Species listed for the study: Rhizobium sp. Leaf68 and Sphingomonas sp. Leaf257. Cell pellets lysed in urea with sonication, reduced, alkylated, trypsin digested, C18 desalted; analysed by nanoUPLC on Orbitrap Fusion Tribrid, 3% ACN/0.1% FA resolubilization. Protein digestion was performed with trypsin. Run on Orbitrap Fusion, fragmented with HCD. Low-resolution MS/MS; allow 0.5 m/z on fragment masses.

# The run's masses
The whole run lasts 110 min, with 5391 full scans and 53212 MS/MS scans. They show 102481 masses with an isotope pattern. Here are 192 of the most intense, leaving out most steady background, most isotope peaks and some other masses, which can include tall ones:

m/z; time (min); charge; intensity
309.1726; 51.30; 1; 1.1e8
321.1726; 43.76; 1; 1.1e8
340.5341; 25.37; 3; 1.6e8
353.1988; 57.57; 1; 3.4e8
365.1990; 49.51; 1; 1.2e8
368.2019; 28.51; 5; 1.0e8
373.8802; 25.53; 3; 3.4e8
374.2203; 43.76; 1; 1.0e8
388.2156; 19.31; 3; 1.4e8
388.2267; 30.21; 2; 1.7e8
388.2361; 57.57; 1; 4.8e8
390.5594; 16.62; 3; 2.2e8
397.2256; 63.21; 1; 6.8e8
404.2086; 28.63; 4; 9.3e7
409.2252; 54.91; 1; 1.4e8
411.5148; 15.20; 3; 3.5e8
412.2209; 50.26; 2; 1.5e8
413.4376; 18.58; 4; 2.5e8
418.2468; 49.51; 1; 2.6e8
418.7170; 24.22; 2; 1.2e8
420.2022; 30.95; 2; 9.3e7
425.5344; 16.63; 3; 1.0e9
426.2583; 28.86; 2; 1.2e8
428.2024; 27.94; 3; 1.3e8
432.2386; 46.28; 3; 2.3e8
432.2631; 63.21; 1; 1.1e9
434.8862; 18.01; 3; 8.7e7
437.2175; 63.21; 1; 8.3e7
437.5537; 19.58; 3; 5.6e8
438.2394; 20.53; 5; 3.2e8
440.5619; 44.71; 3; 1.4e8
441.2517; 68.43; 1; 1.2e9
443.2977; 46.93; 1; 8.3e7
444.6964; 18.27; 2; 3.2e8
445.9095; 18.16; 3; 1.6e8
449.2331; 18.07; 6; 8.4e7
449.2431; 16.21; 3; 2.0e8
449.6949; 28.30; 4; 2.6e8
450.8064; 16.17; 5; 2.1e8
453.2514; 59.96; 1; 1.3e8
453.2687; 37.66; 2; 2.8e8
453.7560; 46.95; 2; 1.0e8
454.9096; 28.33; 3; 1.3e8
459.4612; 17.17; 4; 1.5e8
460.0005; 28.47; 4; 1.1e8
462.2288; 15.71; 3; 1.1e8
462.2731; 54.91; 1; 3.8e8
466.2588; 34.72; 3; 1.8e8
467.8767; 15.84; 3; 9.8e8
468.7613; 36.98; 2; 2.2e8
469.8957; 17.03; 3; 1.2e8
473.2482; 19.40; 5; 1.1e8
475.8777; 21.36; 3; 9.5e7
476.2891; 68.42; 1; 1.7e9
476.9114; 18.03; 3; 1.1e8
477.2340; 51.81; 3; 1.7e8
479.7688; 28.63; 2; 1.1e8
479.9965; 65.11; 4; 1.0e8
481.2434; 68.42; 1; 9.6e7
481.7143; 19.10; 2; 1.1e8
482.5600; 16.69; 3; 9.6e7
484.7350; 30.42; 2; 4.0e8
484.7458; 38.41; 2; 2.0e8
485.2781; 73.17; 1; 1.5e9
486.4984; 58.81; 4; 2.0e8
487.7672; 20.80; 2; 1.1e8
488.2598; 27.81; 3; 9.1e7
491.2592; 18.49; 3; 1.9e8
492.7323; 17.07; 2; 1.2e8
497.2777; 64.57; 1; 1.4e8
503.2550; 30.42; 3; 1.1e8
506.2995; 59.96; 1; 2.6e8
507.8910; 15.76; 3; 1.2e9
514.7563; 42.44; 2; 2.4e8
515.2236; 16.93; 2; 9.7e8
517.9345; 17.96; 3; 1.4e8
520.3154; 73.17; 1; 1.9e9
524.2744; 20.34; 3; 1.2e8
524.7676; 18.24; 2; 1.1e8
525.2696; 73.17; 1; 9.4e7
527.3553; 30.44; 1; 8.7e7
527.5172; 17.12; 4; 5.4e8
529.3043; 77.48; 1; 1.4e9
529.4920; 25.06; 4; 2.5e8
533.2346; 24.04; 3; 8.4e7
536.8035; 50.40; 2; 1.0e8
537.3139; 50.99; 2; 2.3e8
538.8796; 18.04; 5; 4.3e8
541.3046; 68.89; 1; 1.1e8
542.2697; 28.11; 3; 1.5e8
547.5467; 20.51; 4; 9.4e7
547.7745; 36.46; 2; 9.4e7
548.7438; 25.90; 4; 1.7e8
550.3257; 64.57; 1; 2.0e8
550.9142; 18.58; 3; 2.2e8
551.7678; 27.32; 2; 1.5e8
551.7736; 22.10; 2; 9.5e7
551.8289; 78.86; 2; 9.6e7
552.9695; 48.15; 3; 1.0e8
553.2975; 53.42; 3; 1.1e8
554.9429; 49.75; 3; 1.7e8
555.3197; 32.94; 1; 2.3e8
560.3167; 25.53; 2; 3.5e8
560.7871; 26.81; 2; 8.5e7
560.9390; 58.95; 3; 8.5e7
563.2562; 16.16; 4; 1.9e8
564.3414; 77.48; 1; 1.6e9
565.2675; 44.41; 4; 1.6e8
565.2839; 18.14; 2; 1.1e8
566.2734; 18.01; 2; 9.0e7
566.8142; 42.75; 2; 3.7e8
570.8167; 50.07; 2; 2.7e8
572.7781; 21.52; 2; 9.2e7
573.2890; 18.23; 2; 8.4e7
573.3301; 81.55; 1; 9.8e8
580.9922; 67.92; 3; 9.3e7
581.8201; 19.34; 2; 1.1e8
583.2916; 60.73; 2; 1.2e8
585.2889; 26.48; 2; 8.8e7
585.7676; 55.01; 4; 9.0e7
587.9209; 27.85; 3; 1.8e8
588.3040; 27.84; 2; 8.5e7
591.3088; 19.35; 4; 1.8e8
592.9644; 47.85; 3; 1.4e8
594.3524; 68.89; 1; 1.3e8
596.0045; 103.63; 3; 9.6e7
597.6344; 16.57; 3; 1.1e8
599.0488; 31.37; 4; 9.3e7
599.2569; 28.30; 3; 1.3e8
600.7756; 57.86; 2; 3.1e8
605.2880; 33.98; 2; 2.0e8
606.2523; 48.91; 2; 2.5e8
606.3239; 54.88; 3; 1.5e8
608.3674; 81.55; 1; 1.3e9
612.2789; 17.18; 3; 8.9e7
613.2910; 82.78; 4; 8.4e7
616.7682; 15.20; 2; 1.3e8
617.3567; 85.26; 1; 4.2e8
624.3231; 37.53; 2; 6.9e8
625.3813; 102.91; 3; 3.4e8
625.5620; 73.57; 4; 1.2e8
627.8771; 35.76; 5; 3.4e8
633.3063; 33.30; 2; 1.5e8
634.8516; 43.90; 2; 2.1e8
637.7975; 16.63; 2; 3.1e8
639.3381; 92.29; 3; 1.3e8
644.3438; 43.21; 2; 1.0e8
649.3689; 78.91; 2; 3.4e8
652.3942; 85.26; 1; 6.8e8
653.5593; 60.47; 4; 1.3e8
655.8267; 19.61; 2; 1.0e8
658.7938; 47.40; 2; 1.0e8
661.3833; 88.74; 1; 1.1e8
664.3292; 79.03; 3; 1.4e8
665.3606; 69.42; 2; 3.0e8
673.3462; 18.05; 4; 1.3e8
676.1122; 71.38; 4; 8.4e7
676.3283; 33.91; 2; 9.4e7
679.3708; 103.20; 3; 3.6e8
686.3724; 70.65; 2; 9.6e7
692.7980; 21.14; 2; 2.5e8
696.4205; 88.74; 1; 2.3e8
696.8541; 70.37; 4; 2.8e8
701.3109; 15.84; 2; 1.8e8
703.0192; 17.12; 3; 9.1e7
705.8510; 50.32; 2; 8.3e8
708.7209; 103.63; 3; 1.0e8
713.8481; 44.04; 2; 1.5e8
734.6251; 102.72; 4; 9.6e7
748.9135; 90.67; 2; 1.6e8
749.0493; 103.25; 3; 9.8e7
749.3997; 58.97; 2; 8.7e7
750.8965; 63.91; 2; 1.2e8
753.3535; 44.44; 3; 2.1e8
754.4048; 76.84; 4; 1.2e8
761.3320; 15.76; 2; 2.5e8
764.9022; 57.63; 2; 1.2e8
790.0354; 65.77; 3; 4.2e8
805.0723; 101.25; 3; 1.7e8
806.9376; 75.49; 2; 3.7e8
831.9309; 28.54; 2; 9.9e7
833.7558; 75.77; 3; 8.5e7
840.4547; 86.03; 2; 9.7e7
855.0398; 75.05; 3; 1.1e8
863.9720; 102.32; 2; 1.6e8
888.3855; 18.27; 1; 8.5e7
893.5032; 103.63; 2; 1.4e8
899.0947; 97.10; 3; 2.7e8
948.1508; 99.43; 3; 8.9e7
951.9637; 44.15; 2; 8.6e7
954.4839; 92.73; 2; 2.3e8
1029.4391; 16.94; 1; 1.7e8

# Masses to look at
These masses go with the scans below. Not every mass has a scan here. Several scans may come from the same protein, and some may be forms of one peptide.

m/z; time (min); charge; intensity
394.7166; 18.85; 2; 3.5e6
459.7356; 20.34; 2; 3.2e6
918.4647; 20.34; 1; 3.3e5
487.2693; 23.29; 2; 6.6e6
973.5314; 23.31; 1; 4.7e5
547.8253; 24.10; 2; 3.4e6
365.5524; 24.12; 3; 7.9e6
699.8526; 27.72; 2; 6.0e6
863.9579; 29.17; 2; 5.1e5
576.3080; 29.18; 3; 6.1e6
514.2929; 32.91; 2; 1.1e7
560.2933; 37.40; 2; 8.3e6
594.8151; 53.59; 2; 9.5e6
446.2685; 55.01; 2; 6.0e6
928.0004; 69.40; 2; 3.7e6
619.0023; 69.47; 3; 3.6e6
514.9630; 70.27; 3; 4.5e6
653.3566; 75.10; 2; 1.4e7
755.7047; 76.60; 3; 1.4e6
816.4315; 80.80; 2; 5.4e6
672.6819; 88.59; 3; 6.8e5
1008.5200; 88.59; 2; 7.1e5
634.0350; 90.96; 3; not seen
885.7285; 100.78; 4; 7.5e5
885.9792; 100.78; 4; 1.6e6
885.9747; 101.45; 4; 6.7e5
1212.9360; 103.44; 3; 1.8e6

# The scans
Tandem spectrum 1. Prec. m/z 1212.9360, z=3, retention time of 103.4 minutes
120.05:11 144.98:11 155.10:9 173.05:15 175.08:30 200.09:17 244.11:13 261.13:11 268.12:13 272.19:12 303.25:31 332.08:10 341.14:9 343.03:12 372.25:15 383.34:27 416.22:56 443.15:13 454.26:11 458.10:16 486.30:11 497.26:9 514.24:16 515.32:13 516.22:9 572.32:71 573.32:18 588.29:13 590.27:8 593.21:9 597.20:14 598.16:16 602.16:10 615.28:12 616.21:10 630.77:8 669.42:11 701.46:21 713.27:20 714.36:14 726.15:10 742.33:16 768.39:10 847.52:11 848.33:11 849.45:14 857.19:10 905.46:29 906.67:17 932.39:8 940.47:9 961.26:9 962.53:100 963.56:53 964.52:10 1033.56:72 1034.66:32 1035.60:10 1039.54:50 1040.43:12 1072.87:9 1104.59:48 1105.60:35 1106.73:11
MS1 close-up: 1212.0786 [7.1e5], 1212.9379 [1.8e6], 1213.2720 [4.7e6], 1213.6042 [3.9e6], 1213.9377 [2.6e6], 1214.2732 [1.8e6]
Ions assigned: y1 +R at 175.08; y2 +Q at 303.25; y3 +L at 416.22; y4 +V at 515.32; y5 +G at 572.32; y6 +E at 701.46; y9 +GGF at 962.53; y10 +A at 1033.56; y11 +A at 1104.59; b2 +TA at 173.05; b3 +A at 244.11; b4 +Q at 372.25; b5 +N at 486.30; b6 +E at 615.28; b11++ at 588.29; b2-H2O at 155.10; b8-NH3 at 768.39; F immonium at 120.05; y5 isotope at 573.32; y9 isotope at 963.56; y10 isotope at 1034.66; y11 isotope at 1105.60
Peptide candidates:
1) TAAQNEVAAYRQEQPGLDMAQFIAAGGFEGVLQR 99%
From: Parvulin-like PPIase (N4G62_06035, A0ABU5LPC1, Sphingomonas sanguinis)

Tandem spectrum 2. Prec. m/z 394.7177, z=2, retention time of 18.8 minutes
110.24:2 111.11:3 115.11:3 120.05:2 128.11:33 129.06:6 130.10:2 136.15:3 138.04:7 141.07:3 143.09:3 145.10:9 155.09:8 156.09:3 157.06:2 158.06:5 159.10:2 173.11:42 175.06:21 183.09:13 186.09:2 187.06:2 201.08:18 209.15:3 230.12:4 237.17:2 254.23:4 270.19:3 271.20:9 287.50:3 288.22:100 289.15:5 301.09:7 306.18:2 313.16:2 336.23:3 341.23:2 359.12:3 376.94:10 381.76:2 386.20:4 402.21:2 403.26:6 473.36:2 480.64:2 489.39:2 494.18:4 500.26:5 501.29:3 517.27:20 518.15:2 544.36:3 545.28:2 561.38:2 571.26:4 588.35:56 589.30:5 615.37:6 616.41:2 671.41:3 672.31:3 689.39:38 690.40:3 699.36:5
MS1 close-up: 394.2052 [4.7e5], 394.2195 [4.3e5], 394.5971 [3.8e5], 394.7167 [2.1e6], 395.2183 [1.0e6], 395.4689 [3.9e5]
Ions assigned: y1 +R at 175.06; y2 +L at 288.22; y3 +D at 403.26; y4 +N at 517.27; y5 +A at 588.35; y6 +T at 689.39; b2 +VT at 201.08; b5 +AND at 501.29; y1-NH3 at 158.06; y2-H2O at 270.19; y2-NH3 at 271.20; y4-NH3 at 500.26; y5-NH3 at 571.26; y6-H2O at 671.41; y6-NH3 at 672.31; b2-H2O at 183.09; b3-H2O at 254.23; a2 at 173.11; y4 isotope at 518.15; y5 isotope at 589.30; y6 isotope at 690.40
Peptide candidates:
1) VTANDLR 98%
From: Parvulin-like PPIase (N4G62_06035, A0ABU5LPC1, Sphingomonas sanguinis)

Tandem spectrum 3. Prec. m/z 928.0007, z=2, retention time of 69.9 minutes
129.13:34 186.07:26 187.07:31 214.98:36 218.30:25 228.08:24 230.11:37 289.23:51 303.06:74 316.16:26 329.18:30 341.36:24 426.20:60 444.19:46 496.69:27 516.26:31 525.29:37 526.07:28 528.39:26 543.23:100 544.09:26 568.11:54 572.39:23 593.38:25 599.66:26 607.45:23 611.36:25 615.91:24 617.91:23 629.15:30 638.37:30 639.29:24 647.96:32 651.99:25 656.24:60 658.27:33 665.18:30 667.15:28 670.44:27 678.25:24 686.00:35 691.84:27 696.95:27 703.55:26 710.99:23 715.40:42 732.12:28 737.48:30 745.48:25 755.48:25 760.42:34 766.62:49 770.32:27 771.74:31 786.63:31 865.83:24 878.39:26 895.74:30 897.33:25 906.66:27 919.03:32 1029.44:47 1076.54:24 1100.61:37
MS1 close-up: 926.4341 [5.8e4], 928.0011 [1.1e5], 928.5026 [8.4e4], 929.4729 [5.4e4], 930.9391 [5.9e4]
Ions assigned: y2 +AK at 218.30; y3 +A at 289.23; y7 at 658.27; y8 +G at 715.40; y9 +A at 786.63; y11 +DQ at 1029.44; y12 +A at 1100.61; y16++ at 770.32; b2 +DV at 214.98; b3 +T at 316.16; b4 +Q at 444.19; b5 +V at 543.23; b6 +I at 656.24; b7 +V at 755.48; y1-H2O at 129.13; b4-H2O at 426.20; b5-H2O at 525.29; b6-H2O at 638.37; b7-H2O at 737.48; a2 at 187.07; precursor-H2O++ at 919.03; b5 isotope at 544.09
Peptide candidates:
1) DVTQVIVADQAGANALAAK 99%
From: Parvulin-like PPIase (N4G62_06035, A0ABU5LPC1, Sphingomonas sanguinis)

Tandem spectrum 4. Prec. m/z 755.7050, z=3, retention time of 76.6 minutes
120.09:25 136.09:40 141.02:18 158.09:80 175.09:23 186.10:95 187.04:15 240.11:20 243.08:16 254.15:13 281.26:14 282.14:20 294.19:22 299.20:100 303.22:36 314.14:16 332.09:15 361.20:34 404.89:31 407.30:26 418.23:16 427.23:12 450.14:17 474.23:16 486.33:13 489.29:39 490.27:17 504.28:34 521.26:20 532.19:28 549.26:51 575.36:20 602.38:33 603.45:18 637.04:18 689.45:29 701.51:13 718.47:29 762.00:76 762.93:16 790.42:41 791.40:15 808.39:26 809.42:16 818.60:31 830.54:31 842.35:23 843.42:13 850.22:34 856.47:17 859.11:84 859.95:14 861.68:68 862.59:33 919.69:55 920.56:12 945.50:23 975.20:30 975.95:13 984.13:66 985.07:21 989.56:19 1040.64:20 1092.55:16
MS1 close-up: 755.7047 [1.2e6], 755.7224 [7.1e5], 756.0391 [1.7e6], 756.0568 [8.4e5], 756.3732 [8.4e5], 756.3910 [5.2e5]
Ions assigned: y2 +RK at 303.22; y5 +VAD[Methyl] at 602.38; y6 +V at 701.51; y7 +E at 830.54; y8 +D at 945.50; y9 +F at 1092.55; y14++ at 762.00; y15++ +L at 818.60; y17++ +DS at 919.69; y18++ +E at 984.13; y19++ +I at 1040.64; b2 +NA at 186.10; b3 +I at 299.20; y4-NH3 at 486.33; b3-H2O at 281.26; b3-NH3 at 282.14; a2 at 158.09; b14++ or y13++ at 718.47; F immonium at 120.09; y5 isotope at 603.45
Peptide candidates:
1) NAIEDSLSGNATFDEVVAD[Methyl]RK 40%
2) NAIEDSLSGNATFDE[Methyl]VVADRK 20%
3) something unlisted 40%
Positional isomers that this scan does not fully resolve.
From: Parvulin-like PPIase (N4G62_06035, A0ABU5LPC1, Sphingomonas sanguinis), if the peptide is right

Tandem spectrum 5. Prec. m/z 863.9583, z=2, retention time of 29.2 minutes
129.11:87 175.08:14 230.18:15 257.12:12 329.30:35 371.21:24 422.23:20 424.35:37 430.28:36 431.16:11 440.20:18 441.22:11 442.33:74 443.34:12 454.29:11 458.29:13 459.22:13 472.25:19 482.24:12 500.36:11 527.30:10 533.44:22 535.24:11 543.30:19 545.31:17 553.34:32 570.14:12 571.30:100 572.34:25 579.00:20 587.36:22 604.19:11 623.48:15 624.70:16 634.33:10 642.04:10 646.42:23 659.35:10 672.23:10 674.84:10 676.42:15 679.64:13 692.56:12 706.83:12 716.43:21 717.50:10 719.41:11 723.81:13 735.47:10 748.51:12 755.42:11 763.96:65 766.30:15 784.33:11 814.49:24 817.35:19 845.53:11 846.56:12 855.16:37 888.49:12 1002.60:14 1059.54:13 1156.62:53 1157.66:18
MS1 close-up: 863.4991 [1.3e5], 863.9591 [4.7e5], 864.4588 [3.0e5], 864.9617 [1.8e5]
Ions assigned: y1 +R at 175.08; y4 +AAI at 430.28; y5 +D at 545.31; y6 +N at 659.35; y7 +G at 716.43; y8 +T at 817.35; y9 +A at 888.49; y10 +N at 1002.60; y11 +G at 1059.54; y12 +P at 1156.62; y12++ at 579.00; y15++ +KIE at 763.96; y16++ +T at 814.49; b3 +VTK at 329.30; b4 +I at 442.33; b5 +E at 571.30; y5-H2O at 527.30; b4-H2O at 424.35; b5-H2O at 553.34; a5 at 543.30; precursor-H2O++ at 855.16; y4 isotope at 431.16; b4 isotope at 443.34; b5 isotope at 572.34; y7 isotope at 717.50; y12 isotope at 1157.66
Peptide candidates:
1) VTKIEPGNATGNDAAIR 99%
From: Parvulin-like PPIase (N4G62_06035, A0ABU5LPC1, Sphingomonas sanguinis)

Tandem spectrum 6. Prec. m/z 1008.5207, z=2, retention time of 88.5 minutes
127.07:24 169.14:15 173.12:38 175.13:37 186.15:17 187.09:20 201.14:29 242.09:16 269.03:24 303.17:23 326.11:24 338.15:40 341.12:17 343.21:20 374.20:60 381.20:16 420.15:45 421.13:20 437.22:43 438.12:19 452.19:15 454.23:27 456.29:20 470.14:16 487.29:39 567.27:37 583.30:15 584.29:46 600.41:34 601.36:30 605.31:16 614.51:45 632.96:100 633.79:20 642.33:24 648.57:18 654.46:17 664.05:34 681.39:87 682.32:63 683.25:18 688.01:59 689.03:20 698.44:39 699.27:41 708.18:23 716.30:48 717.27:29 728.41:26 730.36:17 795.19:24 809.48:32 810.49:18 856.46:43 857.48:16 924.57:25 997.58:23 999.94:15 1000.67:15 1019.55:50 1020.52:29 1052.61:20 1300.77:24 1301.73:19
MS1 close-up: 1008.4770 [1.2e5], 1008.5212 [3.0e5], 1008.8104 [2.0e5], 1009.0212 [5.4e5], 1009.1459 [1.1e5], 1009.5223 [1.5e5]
Ions assigned: y1 +R at 175.13; y2 +Q at 303.17; y3 +A at 374.20; y4 +L at 487.29; y5 +L at 600.41; y6 +Q at 728.41; y7 +Q at 856.46; y8 +Y at 1019.55; y9++ +L at 567.27; y11 +PA at 1300.77; b3 +GPN at 269.03; b4 +G at 326.11; b5 +Q at 454.23; b7 +FD at 716.30; b10 +PAL at 997.58; b5-NH3 at 437.22; b6-H2O at 583.30; b6-NH3 at 584.29; b7-NH3 at 699.27; a2 at 127.07; b7 isotope at 717.27; y7 isotope at 857.48; y8 isotope at 1020.52; y11 isotope at 1301.73
Peptide candidates:
1) GPNGQFDPALYQQLLAQR 99%
From: Parvulin-like PPIase (N4G62_06035, A0ABU5LPC1, Sphingomonas sanguinis)

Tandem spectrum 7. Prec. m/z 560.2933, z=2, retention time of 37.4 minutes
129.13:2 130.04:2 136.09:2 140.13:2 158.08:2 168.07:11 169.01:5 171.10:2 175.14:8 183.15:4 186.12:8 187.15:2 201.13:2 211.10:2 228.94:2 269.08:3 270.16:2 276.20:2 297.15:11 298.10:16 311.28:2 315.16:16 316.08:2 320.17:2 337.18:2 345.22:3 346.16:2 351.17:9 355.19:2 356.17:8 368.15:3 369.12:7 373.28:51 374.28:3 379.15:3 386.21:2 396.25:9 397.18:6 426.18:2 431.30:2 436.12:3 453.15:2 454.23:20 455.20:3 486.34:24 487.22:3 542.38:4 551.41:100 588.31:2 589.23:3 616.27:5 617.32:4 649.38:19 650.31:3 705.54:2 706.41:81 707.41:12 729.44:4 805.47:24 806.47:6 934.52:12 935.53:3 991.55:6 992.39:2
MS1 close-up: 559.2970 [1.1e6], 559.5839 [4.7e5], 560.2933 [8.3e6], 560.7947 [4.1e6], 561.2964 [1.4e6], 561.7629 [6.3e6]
Ions assigned: y1 +R at 175.14; y2 +T at 276.20; y3 +P at 373.28; y4 +I at 486.34; y5 +Y at 649.38; y6 +G at 706.41; y7 +V at 805.47; y8 +E at 934.52; y9 +G at 991.55; b2 +QG at 186.12; b3 +E at 315.16; y3-H2O at 355.19; y3-NH3 at 356.17; b2-H2O at 168.07; b3-H2O at 297.15; b3-NH3 at 298.10; b4-H2O at 396.25; b5-H2O at 453.15; b5-NH3 at 454.23; b6-H2O at 616.27; b7-H2O at 729.44; precursor-H2O++ at 551.41; Y immonium at 136.09; y3 isotope at 374.28; b5-NH3 isotope at 455.20; y4 isotope at 487.22; y5 isotope at 650.31; y6 isotope at 707.41; y7 isotope at 806.47; y8 isotope at 935.53; y9 isotope at 992.39
Peptide candidates:
1) QGEVGYIPTR 99%
From: Parvulin-like PPIase (N4G62_06035, A0ABU5LPC1, Sphingomonas sanguinis)

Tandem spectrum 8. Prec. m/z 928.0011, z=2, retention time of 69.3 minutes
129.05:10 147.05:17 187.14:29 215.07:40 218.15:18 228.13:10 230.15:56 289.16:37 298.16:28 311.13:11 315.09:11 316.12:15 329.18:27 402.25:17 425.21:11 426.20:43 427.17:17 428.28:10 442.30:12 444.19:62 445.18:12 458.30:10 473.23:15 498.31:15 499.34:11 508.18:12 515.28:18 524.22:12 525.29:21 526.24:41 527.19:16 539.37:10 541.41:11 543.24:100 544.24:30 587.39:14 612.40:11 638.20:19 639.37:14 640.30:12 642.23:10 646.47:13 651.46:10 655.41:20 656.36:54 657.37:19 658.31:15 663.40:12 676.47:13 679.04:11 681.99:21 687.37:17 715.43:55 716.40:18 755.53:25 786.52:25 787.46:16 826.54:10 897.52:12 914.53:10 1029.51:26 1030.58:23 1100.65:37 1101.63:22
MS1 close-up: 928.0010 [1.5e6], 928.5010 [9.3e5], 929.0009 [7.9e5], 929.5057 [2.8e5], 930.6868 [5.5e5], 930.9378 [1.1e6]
The same precursor as scan 3. Recurring here: that scan's b6, b7, y2, y3, y8, y9, y11 and y12.
Ions assigned: y1 +K at 147.05; y2 +A at 218.15; y3 +A at 289.16; y4 +L at 402.25; y5 +A at 473.23; y6 +N at 587.39; y8 +GA at 715.43; y9 +A at 786.52; y10 +Q at 914.53; y11 +D at 1029.51; y12 +A at 1100.65; b2 +DV at 215.07; b3 +T at 316.12; b4 +Q at 444.19; b5 +V at 543.24; b6 +I at 656.36; b7 +V at 755.53; b8 +A at 826.54; y1-H2O at 129.05; b3-H2O at 298.16; b4-H2O at 426.20; b5-H2O at 525.29; b5-NH3 at 526.24; a2 at 187.14; a5 or y11++ at 515.28; b4 isotope at 445.18; b5-NH3 isotope at 527.19; b5 isotope at 544.24; b6 isotope at 657.37; y8 isotope at 716.40; y9 isotope at 787.46; y12 isotope at 1101.63
Peptide candidates:
1) DVTQVIVADQAGANALAAK 99%
From: Parvulin-like PPIase (N4G62_06035, A0ABU5LPC1, Sphingomonas sanguinis)

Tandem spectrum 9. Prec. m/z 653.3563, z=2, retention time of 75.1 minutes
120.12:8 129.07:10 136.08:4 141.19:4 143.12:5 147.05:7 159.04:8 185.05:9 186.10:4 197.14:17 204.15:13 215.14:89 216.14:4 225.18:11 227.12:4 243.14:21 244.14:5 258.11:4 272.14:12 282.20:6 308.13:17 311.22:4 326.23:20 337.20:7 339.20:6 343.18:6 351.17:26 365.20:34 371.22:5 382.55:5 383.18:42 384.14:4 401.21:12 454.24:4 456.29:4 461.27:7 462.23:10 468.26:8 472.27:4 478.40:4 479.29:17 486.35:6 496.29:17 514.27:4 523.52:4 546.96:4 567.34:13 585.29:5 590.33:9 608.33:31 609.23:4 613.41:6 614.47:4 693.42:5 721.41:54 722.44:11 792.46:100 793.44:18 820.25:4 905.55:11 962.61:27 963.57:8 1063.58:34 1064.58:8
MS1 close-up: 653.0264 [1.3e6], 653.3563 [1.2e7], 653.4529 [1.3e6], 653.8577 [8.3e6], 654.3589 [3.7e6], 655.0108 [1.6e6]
Ions assigned: y1 +K at 147.05; y2 +G at 204.15; y3 +F at 351.17; y4 +Q at 479.29; y5 +E at 608.33; y6 +L at 721.41; y7 +A at 792.46; y8 +L at 905.55; y9 +G at 962.61; y10 +T at 1063.58; b2 +EI at 243.14; b4 +TG at 401.21; b5 +L at 514.27; b6 +A at 585.29; y1-H2O at 129.07; y4-H2O at 461.27; y4-NH3 at 462.23; y5-H2O at 590.33; b2-H2O at 225.18; b3-H2O at 326.23; b4-H2O at 383.18; b5-H2O at 496.29; b6-H2O at 567.34; a2 at 215.14; a5 at 486.35; F immonium at 120.12; y5 isotope at 609.23; y6 isotope at 722.44; y7 isotope at 793.44; y9 isotope at 963.57; y10 isotope at 1064.58
Peptide candidates:
1) EITGLALEQFGK 99%
From: Parvulin-like PPIase (N4G62_06035, A0ABU5LPC1, Sphingomonas sanguinis)

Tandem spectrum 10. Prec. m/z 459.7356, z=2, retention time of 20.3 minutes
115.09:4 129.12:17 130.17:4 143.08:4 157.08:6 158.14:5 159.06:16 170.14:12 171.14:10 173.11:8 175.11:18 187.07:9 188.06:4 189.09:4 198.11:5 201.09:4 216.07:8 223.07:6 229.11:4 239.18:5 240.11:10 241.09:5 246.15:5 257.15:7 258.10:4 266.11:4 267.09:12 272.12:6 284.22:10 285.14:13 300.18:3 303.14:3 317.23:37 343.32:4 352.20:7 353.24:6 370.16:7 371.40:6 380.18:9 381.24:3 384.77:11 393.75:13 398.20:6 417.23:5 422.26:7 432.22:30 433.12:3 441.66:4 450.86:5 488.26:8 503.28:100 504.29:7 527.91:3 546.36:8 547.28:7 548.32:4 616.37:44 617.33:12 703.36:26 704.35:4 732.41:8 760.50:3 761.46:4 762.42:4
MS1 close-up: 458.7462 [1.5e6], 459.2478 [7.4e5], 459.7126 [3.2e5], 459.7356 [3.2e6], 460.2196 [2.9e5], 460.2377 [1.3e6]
Ions assigned: y1 +R at 175.11; y2 +A at 246.15; y3 +A at 317.23; y4 +D at 432.22; y5 +A at 503.28; y6 +L at 616.37; y7 +S at 703.36; b2 +GG at 115.09; b3 +T at 216.07; b4 +S at 303.14; y1-H2O at 157.08; y2-NH3 at 229.11; y8-H2O++ at 393.75; b3-H2O at 198.11; b4-H2O at 285.14; b5-H2O at 398.20; y4 isotope at 433.12; y5 isotope at 504.29; y6 isotope at 617.33; y7 isotope at 704.35
Peptide candidates:
1) GGTSLADAAR 99%
From: Parvulin-like PPIase (N4G62_06035, A0ABU5LPC1, Sphingomonas sanguinis)

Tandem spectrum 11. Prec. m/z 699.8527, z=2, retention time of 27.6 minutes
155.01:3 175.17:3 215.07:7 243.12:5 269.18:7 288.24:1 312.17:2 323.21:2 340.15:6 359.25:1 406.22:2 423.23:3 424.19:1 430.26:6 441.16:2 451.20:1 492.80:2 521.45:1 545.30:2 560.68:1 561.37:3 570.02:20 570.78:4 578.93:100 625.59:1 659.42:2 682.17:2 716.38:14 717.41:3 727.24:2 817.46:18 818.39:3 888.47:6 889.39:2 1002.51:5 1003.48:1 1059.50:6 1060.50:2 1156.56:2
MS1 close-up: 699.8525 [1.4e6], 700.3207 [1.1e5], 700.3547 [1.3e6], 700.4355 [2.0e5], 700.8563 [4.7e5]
Relative to scan 5, the neutral mass is about 328.21 Da lighter. Recurring here: scan 5's y5, y6, y7, y8, y9, y10, y11 and y12++. Shifted by that mass: that scan's b5 to 243.12 (b2 here).
Ions assigned: y1 +R at 175.17; y2 +I at 288.24; y3 +A at 359.25; y4 +A at 430.26; y5 +D at 545.30; y6 +N at 659.42; y7 +G at 716.38; y8 +T at 817.46; y9 +A at 888.47; y10 +N at 1002.51; y11 +G at 1059.50; y12++ +P at 578.93; b2 +IE at 243.12; b3 +P at 340.15; y12-H2O++ at 570.02; a2 at 215.07; a3 at 312.17; y7 isotope at 717.41; y8 isotope at 818.39; y9 isotope at 889.39; y10 isotope at 1003.48; y11 isotope at 1060.50
Peptide candidates:
1) IEPGNATGNDAAIR 99%
From: Parvulin-like PPIase (N4G62_06035, A0ABU5LPC1, Sphingomonas sanguinis)

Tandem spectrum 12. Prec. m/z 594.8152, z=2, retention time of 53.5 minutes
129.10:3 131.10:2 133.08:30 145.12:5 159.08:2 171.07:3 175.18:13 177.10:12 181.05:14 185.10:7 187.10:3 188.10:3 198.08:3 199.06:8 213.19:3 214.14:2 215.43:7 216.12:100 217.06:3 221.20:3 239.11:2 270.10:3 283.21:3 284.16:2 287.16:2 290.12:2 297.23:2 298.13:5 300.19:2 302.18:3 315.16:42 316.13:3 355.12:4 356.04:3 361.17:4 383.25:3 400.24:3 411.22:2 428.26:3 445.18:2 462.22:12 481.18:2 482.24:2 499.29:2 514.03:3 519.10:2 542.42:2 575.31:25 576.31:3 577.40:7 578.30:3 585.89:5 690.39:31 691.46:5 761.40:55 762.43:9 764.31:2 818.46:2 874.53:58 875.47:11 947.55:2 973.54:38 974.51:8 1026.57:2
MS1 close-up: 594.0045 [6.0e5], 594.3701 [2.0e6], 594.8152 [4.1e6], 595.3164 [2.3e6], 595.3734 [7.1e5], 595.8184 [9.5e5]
Ions assigned: y1 +R at 175.18; y2 +D at 290.12; y3 +A at 361.17; y4 +T at 462.22; y5 +L at 575.31; y6 +D at 690.39; y7 +A at 761.40; y8 +L at 874.53; y9 +V at 973.54; b2 +SQ at 216.12; b3 +V at 315.16; b4 +L at 428.26; b5 +A at 499.29; y4-NH3 at 445.18; b2-H2O at 198.08; b2-NH3 at 199.06; b3-H2O at 297.23; b3-NH3 at 298.13; b4-NH3 at 411.22; b5-NH3 at 482.24; a3 at 287.16; a4 at 400.24; precursor-H2O++ at 585.89; y5 isotope at 576.31; y6 isotope at 691.46; y7 isotope at 762.43; y8 isotope at 875.47; y9 isotope at 974.51
Peptide candidates:
1) SQVLADLTADR 99%
From: Parvulin-like PPIase (N4G62_06035, A0ABU5LPC1, Sphingomonas sanguinis)

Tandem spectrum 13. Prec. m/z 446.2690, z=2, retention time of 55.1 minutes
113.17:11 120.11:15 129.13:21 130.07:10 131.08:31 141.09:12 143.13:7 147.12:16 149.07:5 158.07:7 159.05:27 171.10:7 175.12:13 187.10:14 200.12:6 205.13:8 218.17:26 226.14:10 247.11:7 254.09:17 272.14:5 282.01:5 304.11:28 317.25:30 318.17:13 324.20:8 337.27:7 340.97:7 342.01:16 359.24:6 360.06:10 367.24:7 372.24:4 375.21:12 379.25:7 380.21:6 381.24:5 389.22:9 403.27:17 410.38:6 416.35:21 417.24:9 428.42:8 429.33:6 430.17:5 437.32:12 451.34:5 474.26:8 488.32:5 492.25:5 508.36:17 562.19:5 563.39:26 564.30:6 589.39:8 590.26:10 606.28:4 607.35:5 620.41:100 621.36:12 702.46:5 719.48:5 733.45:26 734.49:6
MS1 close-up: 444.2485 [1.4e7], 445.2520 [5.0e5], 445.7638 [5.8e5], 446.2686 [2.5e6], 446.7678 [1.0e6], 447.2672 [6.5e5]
Ions assigned: y1 +K at 147.12; y2 +A at 218.17; y3 +V at 317.25; y4 +V at 416.35; y5 +F at 563.39; y6 +G at 620.41; y7 +L at 733.45; y7++ at 367.24; b2 +GT at 159.05; b3 +L at 272.14; y1-H2O at 129.13; y2-H2O at 200.12; b2-H2O at 141.09; b3-H2O at 254.09; a2 at 131.08; precursor-H2O++ at 437.32; F immonium at 120.11; y4 isotope at 417.24; y5 isotope at 564.30; y6 isotope at 621.36; y7 isotope at 734.49
Peptide candidates:
1) GTLGFVVAK 99%
From: Parvulin-like PPIase (N4G62_06035, A0ABU5LPC1, Sphingomonas sanguinis)

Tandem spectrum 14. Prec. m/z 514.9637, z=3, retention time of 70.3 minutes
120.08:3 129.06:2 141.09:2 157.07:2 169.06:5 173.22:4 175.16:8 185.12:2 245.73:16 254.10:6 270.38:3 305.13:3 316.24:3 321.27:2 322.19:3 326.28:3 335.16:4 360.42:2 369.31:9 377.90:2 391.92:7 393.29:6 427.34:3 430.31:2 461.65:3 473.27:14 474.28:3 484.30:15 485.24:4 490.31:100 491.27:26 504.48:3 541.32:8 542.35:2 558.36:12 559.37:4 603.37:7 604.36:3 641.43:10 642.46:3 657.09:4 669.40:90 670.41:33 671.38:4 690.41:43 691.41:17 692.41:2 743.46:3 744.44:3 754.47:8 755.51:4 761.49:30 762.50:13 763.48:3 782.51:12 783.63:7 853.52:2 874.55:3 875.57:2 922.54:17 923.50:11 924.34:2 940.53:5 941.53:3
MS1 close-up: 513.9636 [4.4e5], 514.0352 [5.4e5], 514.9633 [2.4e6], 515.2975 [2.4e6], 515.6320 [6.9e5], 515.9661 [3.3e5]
Ions assigned: y1 +R at 175.16; y2 +F at 322.19; y3 +A at 393.29; y4 +P at 490.31; y4++ at 245.73; y5 +I at 603.37; y6 +S at 690.41; y7 +A at 761.49; y8 +I at 874.55; b3 +RLV at 369.31; b3++ at 185.12; b4 +D at 484.30; b5 +G at 541.32; b6 +Q at 669.40; b7 +I at 782.51; b7++ at 391.92; b8 +A at 853.52; b8++ at 427.34; b9 +S at 940.53; y4-NH3 at 473.27; y7-H2O at 743.46; b9-H2O at 922.54; a6 at 641.43; F immonium at 120.08; y4-NH3 isotope at 474.28; b4 isotope at 485.24; y4 isotope at 491.27; b5 isotope at 542.35; y5 isotope at 604.36; b6 isotope at 670.41; y6 isotope at 691.41; y7 isotope at 762.50; b7 isotope at 783.63; y8 isotope at 875.57; b9-H2O isotope at 923.50; b9 isotope at 941.53
Peptide candidates:
1) RLVDGQIASIPAFR 99%
From: Parvulin-like PPIase (N4G62_06035, A0ABU5LPC1, Sphingomonas sanguinis)

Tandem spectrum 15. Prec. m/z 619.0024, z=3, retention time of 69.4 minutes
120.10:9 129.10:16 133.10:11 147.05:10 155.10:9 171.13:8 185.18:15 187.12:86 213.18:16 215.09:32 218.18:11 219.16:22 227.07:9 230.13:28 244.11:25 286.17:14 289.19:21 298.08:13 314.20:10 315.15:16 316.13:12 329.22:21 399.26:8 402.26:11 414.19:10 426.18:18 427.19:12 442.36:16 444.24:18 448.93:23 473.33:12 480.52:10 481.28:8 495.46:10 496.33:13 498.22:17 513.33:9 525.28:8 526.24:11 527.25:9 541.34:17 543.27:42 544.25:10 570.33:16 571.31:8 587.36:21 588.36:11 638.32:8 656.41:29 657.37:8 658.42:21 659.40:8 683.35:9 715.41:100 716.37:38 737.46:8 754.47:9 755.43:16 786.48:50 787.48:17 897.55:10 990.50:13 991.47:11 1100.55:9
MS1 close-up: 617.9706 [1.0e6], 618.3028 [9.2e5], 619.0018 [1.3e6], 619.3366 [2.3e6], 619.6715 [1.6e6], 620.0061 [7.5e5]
The same neutral mass as scan 3, in a different charge state and at about the same time. The peaks in common include scan 3's b6, b7, y2, y3, y7, y8, y9 and y12.
Ions assigned: y1 +K at 147.05; y2 +A at 218.18; y3 +A at 289.19; y4 +L at 402.26; y5 +A at 473.33; y6 +N at 587.36; y7 +A at 658.42; y8 +G at 715.41; y9 +A at 786.48; y12 +ADQ at 1100.55; b2 +DV at 215.09; b4 +TQ at 444.24; b5 +V at 543.27; b6 +I at 656.41; b7 +V at 755.43; y1-H2O at 129.10; y6-NH3 at 570.33; b4-H2O at 426.18; b5-H2O at 525.28; b6-H2O at 638.32; b7-H2O at 737.46; a2 at 187.12; b5-NH3 or b10-H2O++ at 526.24; b5 isotope at 544.25; y6-NH3 isotope at 571.31; y6 isotope at 588.36; b6 isotope at 657.37; y7 isotope at 659.40; y8 isotope at 716.37; y9 isotope at 787.48
Peptide candidates:
1) DVTQVIVADQAGANALAAK 99%
From: Parvulin-like PPIase (N4G62_06035, A0ABU5LPC1, Sphingomonas sanguinis)

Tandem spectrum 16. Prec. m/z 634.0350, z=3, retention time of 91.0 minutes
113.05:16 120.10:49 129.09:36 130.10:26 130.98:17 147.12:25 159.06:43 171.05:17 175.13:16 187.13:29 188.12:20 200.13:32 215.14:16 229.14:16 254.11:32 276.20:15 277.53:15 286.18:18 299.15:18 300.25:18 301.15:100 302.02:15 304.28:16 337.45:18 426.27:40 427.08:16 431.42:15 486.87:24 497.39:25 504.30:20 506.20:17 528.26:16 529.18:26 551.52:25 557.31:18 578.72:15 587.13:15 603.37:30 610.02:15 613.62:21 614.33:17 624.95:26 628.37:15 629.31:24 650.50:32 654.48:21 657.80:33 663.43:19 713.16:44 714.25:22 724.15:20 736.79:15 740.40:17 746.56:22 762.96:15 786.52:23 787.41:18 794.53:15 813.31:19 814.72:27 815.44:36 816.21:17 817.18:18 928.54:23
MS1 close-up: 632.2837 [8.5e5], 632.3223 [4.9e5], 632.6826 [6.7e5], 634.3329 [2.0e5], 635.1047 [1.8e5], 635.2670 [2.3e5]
Ions assigned: y1 +K at 147.12; y3 +PG at 301.15; y5 +QV at 528.26; y6 +T at 629.31; y9 +DAI at 928.54; y13++ at 663.43; y14++ +V at 713.16; y15++ +F at 786.52; y16++ +G at 815.44; b2 +GT at 159.06; b10++ at 486.87; y1-H2O at 129.09; y2-NH3 at 187.13; b3-H2O at 254.11; b6-H2O at 557.31; F immonium at 120.10
Peptide candidates:
1) GTLGFVVAKVDAITQVPGK 99%
From: Parvulin-like PPIase (N4G62_06035, A0ABU5LPC1, Sphingomonas sanguinis)

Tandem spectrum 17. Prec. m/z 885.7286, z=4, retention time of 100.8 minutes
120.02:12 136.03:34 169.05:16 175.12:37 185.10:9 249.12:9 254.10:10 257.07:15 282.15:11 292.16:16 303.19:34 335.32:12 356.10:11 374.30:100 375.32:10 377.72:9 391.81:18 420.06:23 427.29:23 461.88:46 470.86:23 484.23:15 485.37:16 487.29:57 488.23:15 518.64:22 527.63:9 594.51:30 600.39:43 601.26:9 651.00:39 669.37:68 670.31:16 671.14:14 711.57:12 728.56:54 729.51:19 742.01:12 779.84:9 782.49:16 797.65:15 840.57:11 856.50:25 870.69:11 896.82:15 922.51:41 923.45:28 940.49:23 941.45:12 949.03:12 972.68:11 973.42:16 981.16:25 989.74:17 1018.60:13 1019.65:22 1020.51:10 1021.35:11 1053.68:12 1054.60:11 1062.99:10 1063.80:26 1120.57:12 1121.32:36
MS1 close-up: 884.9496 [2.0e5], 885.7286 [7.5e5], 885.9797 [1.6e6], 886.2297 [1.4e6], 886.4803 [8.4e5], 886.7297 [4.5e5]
Relative to scan 6, this peptide measures about 1523.86 Da heavier. Shared peaks include that scan's y1, y2, y3, y4, y5, y6, y7 and y8.
Ions assigned: y1 +R at 175.12; y2 +Q at 303.19; y3 +A at 374.30; y4 +L at 487.29; y5 +L at 600.39; y6 +Q at 728.56; y7 +Q at 856.50; y8 +Y at 1019.65; y11++ +PAL at 651.00; b3++ +RLV at 185.10; b4 +D at 484.23; b6 +GQ at 669.37; b6++ at 335.32; b7 +I at 782.49; b7++ at 391.81; b8++ +A at 427.29; b9 +S at 940.49; b9++ at 470.86; b10 +I at 1053.68; b19++ at 989.74; b20++ +F at 1062.99; b21++ +D at 1120.57; y24+++ or b17++ at 896.82; b9-H2O or y16-H2O++ at 922.51; F immonium at 120.02; Y immonium at 136.03; y3 isotope at 375.32; y4 isotope at 488.23; y5 isotope at 601.26; b6 isotope at 670.31; y6 isotope at 729.51; b9 isotope at 941.45; y8 isotope at 1020.51
Peptide candidates:
1) RLVDGQIASIPAFRGPNGQFDPALYQQLLAQR 99%
From: Parvulin-like PPIase (N4G62_06035, A0ABU5LPC1, Sphingomonas sanguinis)

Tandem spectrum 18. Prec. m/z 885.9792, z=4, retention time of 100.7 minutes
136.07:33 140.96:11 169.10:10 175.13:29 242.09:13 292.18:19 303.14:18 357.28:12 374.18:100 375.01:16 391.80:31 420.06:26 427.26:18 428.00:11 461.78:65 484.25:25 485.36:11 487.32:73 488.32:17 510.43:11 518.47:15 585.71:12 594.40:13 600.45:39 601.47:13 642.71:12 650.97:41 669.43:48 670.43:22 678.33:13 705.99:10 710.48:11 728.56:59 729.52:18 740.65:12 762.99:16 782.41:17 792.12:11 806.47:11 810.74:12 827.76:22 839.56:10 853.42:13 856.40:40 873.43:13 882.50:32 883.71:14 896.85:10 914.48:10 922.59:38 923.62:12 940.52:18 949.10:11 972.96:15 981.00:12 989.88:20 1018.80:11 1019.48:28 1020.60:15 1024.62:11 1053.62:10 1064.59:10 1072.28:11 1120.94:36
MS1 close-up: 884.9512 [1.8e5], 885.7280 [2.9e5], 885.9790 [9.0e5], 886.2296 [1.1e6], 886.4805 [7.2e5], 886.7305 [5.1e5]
Ions assigned: y1 +R at 175.13; y2 +Q at 303.14; y3 +A at 374.18; y4 +L at 487.32; y5 +L at 600.45; y6 +Q at 728.56; y7 +Q at 856.40; y8 +Y at 1019.48; y8++ at 510.43; y11++ +PAL at 650.97; b4 at 484.25; b6 +GQ at 669.43; b7 +I at 782.41; b7++ at 391.80; b8 +A at 853.42; b8++ at 427.26; b9 +S at 940.52; b10 +I at 1053.62; b14++ at 762.99; b19++ at 989.88; b21++ +FD at 1120.94; b17++ or y24+++ at 896.85; b9-H2O or y16-H2O++ at 922.59; Y immonium at 136.07; y3 isotope at 375.01; y4 isotope at 488.32; y5 isotope at 601.47; b6 isotope at 670.43; y6 isotope at 729.52; y8 isotope at 1020.60
Peptide candidates:
1) RLVDGQIASIPAFRGPNGQFDPALYQQLLAQR as its M+1 isotope 95%
From: Parvulin-like PPIase (N4G62_06035, A0ABU5LPC1, Sphingomonas sanguinis)

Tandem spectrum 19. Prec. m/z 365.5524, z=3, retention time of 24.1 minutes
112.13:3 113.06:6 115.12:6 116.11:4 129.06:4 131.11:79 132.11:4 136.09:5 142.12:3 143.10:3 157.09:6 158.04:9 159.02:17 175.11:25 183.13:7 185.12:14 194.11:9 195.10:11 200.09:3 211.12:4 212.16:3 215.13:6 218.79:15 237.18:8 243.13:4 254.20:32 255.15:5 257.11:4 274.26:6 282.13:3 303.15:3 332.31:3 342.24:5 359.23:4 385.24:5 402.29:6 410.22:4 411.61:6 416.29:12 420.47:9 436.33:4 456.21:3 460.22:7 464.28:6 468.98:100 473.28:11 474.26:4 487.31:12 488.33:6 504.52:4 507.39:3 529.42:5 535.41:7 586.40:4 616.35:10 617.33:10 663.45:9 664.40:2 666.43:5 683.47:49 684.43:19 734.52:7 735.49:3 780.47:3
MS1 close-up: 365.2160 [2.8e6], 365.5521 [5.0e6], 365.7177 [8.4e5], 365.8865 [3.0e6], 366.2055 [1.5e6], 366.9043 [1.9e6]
Ions assigned: y1 +R at 175.11; y2 +V at 274.26; y4 +AQ at 473.28; y5 +L at 586.40; y6 +P at 683.47; y6++ at 342.24; y7++ +R at 420.47; y8++ +P at 468.98; b2 +SA at 159.02; y1-NH3 at 158.04; a2 at 131.11; y4 isotope at 474.26; y6 isotope at 684.43
Peptide candidates:
1) SAPRPLAQVR 99%
From: Parvulin-like PPIase (N4G62_06035, A0ABU5LPC1, Sphingomonas sanguinis)

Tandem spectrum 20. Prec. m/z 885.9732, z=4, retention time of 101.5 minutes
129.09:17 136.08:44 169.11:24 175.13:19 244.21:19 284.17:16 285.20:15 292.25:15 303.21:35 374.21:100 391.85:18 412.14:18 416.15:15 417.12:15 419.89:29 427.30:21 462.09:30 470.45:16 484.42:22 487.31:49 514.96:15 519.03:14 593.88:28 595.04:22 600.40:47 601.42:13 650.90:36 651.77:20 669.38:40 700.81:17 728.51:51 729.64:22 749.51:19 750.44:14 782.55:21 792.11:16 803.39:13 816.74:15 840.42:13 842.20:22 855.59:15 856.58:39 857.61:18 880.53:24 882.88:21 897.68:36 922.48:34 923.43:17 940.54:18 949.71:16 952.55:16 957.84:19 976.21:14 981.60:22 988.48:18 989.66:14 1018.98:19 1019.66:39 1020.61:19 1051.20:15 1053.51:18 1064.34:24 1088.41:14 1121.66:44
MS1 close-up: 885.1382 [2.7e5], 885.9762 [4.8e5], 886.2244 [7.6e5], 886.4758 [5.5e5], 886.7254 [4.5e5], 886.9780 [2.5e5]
Relative to scan 17, the neutral mass is about 0.98 Da heavier. Shared peaks include that scan's y2, y3, y4, y5, y6, y7, y8 and y11++.
Ions assigned: y1 +R at 175.13; y2 +Q at 303.21; y3 +A at 374.21; y4 +L at 487.31; y4++ at 244.21; y5 +L at 600.40; y6 +Q at 728.51; y7 +Q at 856.58; y8 +Y at 1019.66; y11++ +PAL at 650.90; b4 at 484.42; b6 +GQ at 669.38; b7 +I at 782.55; b7++ at 391.85; b8++ +A at 427.30; b9 +S at 940.54; b10 +I at 1053.51; b17++ at 897.68; a1 at 129.09; Y immonium at 136.08; y5 isotope at 601.42; y6 isotope at 729.64; y7 isotope at 857.61; y8 isotope at 1020.61
Peptide candidates:
1) RLVDGQIASIPAFRGPN[Deamidated]GQFDPALYQQLLAQR 75%
2) RLVDGQIASIPAFR[Deamidated]GPNGQFDPALYQQLLAQR 10%
Positional isomers that this scan does not fully resolve.
From: Parvulin-like PPIase (N4G62_06035, A0ABU5LPC1, Sphingomonas sanguinis)

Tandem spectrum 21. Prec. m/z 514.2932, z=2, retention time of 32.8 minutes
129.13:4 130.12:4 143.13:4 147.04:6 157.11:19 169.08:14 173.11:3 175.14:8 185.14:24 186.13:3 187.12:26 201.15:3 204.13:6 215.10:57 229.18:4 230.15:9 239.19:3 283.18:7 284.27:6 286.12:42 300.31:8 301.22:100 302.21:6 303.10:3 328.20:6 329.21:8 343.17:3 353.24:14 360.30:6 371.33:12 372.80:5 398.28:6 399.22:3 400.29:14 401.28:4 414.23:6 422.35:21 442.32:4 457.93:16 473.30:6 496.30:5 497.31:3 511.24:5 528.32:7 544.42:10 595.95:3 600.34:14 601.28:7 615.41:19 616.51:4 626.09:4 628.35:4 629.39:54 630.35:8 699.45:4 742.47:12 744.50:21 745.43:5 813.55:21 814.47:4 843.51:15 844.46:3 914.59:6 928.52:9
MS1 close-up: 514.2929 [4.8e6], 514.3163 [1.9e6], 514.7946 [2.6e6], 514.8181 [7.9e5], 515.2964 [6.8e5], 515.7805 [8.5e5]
Relative to scan 16, this peptide measures about 872.51 Da lighter. Recurring here: scan 16's y1, y3, y5, y6 and y9.
Ions assigned: y1 +K at 147.04; y2 +G at 204.13; y3 +P at 301.22; y4 +V at 400.29; y5 +Q at 528.32; y6 +T at 629.39; y7 +I at 742.47; y8 +A at 813.55; y9 +D at 928.52; b2 +VD at 215.10; b3 +A at 286.12; b6 +ITQ at 628.35; y1-H2O at 129.13; y3-H2O at 283.18; y5-NH3 at 511.24; a4 at 371.33; a6 at 600.34; a7 at 699.45; a2 or y2-NH3 at 187.12; y4 isotope at 401.28; y6 isotope at 630.35; y8 isotope at 814.47
Peptide candidates:
1) VDAITQVPGK 99%
From: Parvulin-like PPIase (N4G62_06035, A0ABU5LPC1, Sphingomonas sanguinis)

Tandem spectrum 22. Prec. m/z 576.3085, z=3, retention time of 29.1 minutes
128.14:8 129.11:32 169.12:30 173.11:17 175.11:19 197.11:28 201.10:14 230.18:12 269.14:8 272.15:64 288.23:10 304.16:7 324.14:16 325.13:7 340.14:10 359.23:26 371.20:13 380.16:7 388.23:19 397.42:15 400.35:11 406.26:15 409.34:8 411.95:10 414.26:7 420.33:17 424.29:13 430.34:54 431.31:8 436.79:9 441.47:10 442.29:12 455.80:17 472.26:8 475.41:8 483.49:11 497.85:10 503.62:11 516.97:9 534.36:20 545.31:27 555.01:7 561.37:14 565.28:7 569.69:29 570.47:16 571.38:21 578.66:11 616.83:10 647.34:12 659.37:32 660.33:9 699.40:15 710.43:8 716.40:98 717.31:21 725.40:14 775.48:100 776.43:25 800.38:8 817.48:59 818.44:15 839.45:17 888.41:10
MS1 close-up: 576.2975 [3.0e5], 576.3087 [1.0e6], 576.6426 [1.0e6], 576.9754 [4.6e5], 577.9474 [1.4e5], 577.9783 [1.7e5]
The same neutral mass as scan 5, in a different charge state and at about the same time. Recurring here: that scan's b5, y1, y4, y5, y6, y7, y8 and y9.
Ions assigned: y1 +R at 175.11; y2 +I at 288.23; y3 +A at 359.23; y4 +A at 430.34; y5 +D at 545.31; y6 +N at 659.37; y7 +G at 716.40; y8 +T at 817.48; y8++ at 409.34; y9 +A at 888.41; b2 +VT at 201.10; b4 +KI at 442.29; b5 +E at 571.38; b7 +PG at 725.40; b8 +N at 839.45; b8++ at 420.33; b9++ +A at 455.80; y7-NH3 at 699.40; y8-NH3 at 800.38; b4-H2O at 424.29; a2 at 173.11; a4 at 414.26; y4 isotope at 431.31; y6 isotope at 660.33; y7 isotope at 717.31; y8 isotope at 818.44
Peptide candidates:
1) VTKIEPGNATGNDAAIR 99%
From: Parvulin-like PPIase (N4G62_06035, A0ABU5LPC1, Sphingomonas sanguinis)

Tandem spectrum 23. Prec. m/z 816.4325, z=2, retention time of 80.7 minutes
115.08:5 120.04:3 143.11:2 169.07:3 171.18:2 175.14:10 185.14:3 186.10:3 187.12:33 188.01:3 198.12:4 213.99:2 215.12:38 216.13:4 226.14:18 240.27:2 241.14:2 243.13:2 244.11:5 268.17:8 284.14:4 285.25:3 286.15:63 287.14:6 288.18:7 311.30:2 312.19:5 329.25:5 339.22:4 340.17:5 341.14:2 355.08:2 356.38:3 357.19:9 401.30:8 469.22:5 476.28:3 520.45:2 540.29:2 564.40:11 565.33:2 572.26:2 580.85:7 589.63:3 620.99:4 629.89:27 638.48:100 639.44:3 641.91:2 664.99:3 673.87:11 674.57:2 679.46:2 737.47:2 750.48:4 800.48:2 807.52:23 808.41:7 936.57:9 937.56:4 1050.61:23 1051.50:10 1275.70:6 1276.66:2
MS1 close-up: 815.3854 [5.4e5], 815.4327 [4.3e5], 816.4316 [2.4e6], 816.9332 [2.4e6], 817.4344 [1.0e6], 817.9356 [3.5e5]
Ions assigned: y1 +R at 175.14; y2 +I at 288.18; y3 +I at 401.30; y4 +Y at 564.40; y5 +W at 750.48; y6 +G at 807.52; y7 +E at 936.57; y8 +N at 1050.61; y10 +PQ at 1275.70; y10++ at 638.48; y11++ +A at 673.87; b2 +TL at 215.12; b3 +A at 286.15; b4 +A at 357.19; y9-H2O++ at 580.85; b2-NH3 at 198.12; b3-H2O at 268.17; b4-H2O at 339.22; b4-NH3 at 340.17; b7-NH3 at 679.46; a2 at 187.12; a4 at 329.25; y7 isotope at 937.56; y10 isotope at 1276.66
Peptide candidates:
1) TLAAPQNEGWYIIR 99%
From: Parvulin-like PPIase (N4G62_06035, A0ABU5LPC1, Sphingomonas sanguinis)

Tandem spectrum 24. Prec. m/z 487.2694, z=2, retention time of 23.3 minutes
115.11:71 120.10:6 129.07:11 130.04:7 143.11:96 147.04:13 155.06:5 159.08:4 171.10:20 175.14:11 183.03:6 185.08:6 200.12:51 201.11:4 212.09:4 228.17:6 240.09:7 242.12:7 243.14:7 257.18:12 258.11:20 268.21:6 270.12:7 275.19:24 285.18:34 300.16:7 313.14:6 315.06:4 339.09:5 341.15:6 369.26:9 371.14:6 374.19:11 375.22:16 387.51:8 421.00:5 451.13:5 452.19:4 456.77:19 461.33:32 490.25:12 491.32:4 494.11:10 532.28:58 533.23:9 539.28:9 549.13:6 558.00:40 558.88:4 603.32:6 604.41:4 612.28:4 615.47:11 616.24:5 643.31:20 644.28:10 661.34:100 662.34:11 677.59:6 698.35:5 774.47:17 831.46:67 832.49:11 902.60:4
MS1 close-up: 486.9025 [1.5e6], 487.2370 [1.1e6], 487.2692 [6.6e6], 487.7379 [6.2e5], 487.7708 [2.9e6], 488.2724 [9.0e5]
Ions assigned: y1 +K at 147.04; y2 +Q at 275.19; y3 +V at 374.19; y4 +S at 461.33; y5 +A at 532.28; y6 +E at 661.34; y7 +L at 774.47; y8 +G at 831.46; y9 +A at 902.60; b2 +AA at 143.11; b3 +G at 200.12; b4 +L at 313.14; y1-H2O at 129.07; y2-H2O at 257.18; y2-NH3 at 258.11; y6-H2O at 643.31; a2 at 115.11; a4 at 285.18; y5 isotope at 533.23; y6-H2O isotope at 644.28; y6 isotope at 662.34; y8 isotope at 832.49
Peptide candidates:
1) AAGLEASVQK 99%
From: Parvulin-like PPIase (N4G62_06035, A0ABU5LPC1, Sphingomonas sanguinis)

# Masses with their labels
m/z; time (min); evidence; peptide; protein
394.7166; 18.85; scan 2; VTANDLR; Parvulin-like PPIase (A0ABU5LPC1)
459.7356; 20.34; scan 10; GGTSLADAAR; Parvulin-like PPIase (A0ABU5LPC1)
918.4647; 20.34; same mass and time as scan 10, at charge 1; GGTSLADAAR; Parvulin-like PPIase (A0ABU5LPC1)
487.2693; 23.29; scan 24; AAGLEASVQK; Parvulin-like PPIase (A0ABU5LPC1)
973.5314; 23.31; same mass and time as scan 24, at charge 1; AAGLEASVQK; Parvulin-like PPIase (A0ABU5LPC1)
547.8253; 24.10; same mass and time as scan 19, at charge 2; SAPRPLAQVR; Parvulin-like PPIase (A0ABU5LPC1)
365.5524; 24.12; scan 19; SAPRPLAQVR; Parvulin-like PPIase (A0ABU5LPC1)
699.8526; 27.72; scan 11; IEPGNATGNDAAIR; Parvulin-like PPIase (A0ABU5LPC1)
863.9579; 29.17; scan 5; VTKIEPGNATGNDAAIR; Parvulin-like PPIase (A0ABU5LPC1)
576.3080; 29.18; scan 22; VTKIEPGNATGNDAAIR; Parvulin-like PPIase (A0ABU5LPC1)
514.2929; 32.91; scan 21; VDAITQVPGK; Parvulin-like PPIase (A0ABU5LPC1)
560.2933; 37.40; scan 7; QGEVGYIPTR; Parvulin-like PPIase (A0ABU5LPC1)
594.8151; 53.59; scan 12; SQVLADLTADR; Parvulin-like PPIase (A0ABU5LPC1)
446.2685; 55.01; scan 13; GTLGFVVAK; Parvulin-like PPIase (A0ABU5LPC1)
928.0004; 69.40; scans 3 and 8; DVTQVIVADQAGANALAAK; Parvulin-like PPIase (A0ABU5LPC1)
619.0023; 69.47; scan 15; DVTQVIVADQAGANALAAK; Parvulin-like PPIase (A0ABU5LPC1)
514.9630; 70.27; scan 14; RLVDGQIASIPAFR; Parvulin-like PPIase (A0ABU5LPC1)
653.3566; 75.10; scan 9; EITGLALEQFGK; Parvulin-like PPIase (A0ABU5LPC1)
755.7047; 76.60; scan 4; NAIEDSLSGNATFDEVVAD[Methyl]RK (only a guess); Parvulin-like PPIase (A0ABU5LPC1), if the peptide is right
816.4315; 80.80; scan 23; TLAAPQNEGWYIIR; Parvulin-like PPIase (A0ABU5LPC1)
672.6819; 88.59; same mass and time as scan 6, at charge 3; GPNGQFDPALYQQLLAQR; Parvulin-like PPIase (A0ABU5LPC1)
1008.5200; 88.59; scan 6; GPNGQFDPALYQQLLAQR; Parvulin-like PPIase (A0ABU5LPC1)
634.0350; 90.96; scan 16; GTLGFVVAKVDAITQVPGK; Parvulin-like PPIase (A0ABU5LPC1)
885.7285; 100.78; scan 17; RLVDGQIASIPAFRGPNGQFDPALYQQLLAQR; Parvulin-like PPIase (A0ABU5LPC1)
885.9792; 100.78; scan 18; RLVDGQIASIPAFRGPNGQFDPALYQQLLAQR as its M+1 isotope; Parvulin-like PPIase (A0ABU5LPC1)
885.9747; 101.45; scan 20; RLVDGQIASIPAFRGPN[Deamidated]GQFDPALYQQLLAQR (site uncertain); Parvulin-like PPIase (A0ABU5LPC1)
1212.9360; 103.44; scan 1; TAAQNEVAAYRQEQPGLDMAQFIAAGGFEGVLQR; Parvulin-like PPIase (A0ABU5LPC1)

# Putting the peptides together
- Scans 1, 2, 3, 5, 6, 7, 8, 9, 10, 11, 12, 13, 14, 15, 16, 17, 18, 19, 20, 21, 22, 23 and 24: 18 peptides of Parvulin-like PPIase (N4G62_06035, A0ABU5LPC1, Sphingomonas sanguinis). These scans cover residues 57-109, 118-149, 196-205, 276-294, 297-316, 349-367, 479-499 and 570-600 of its 648 residues. Scan 4 may belong here too.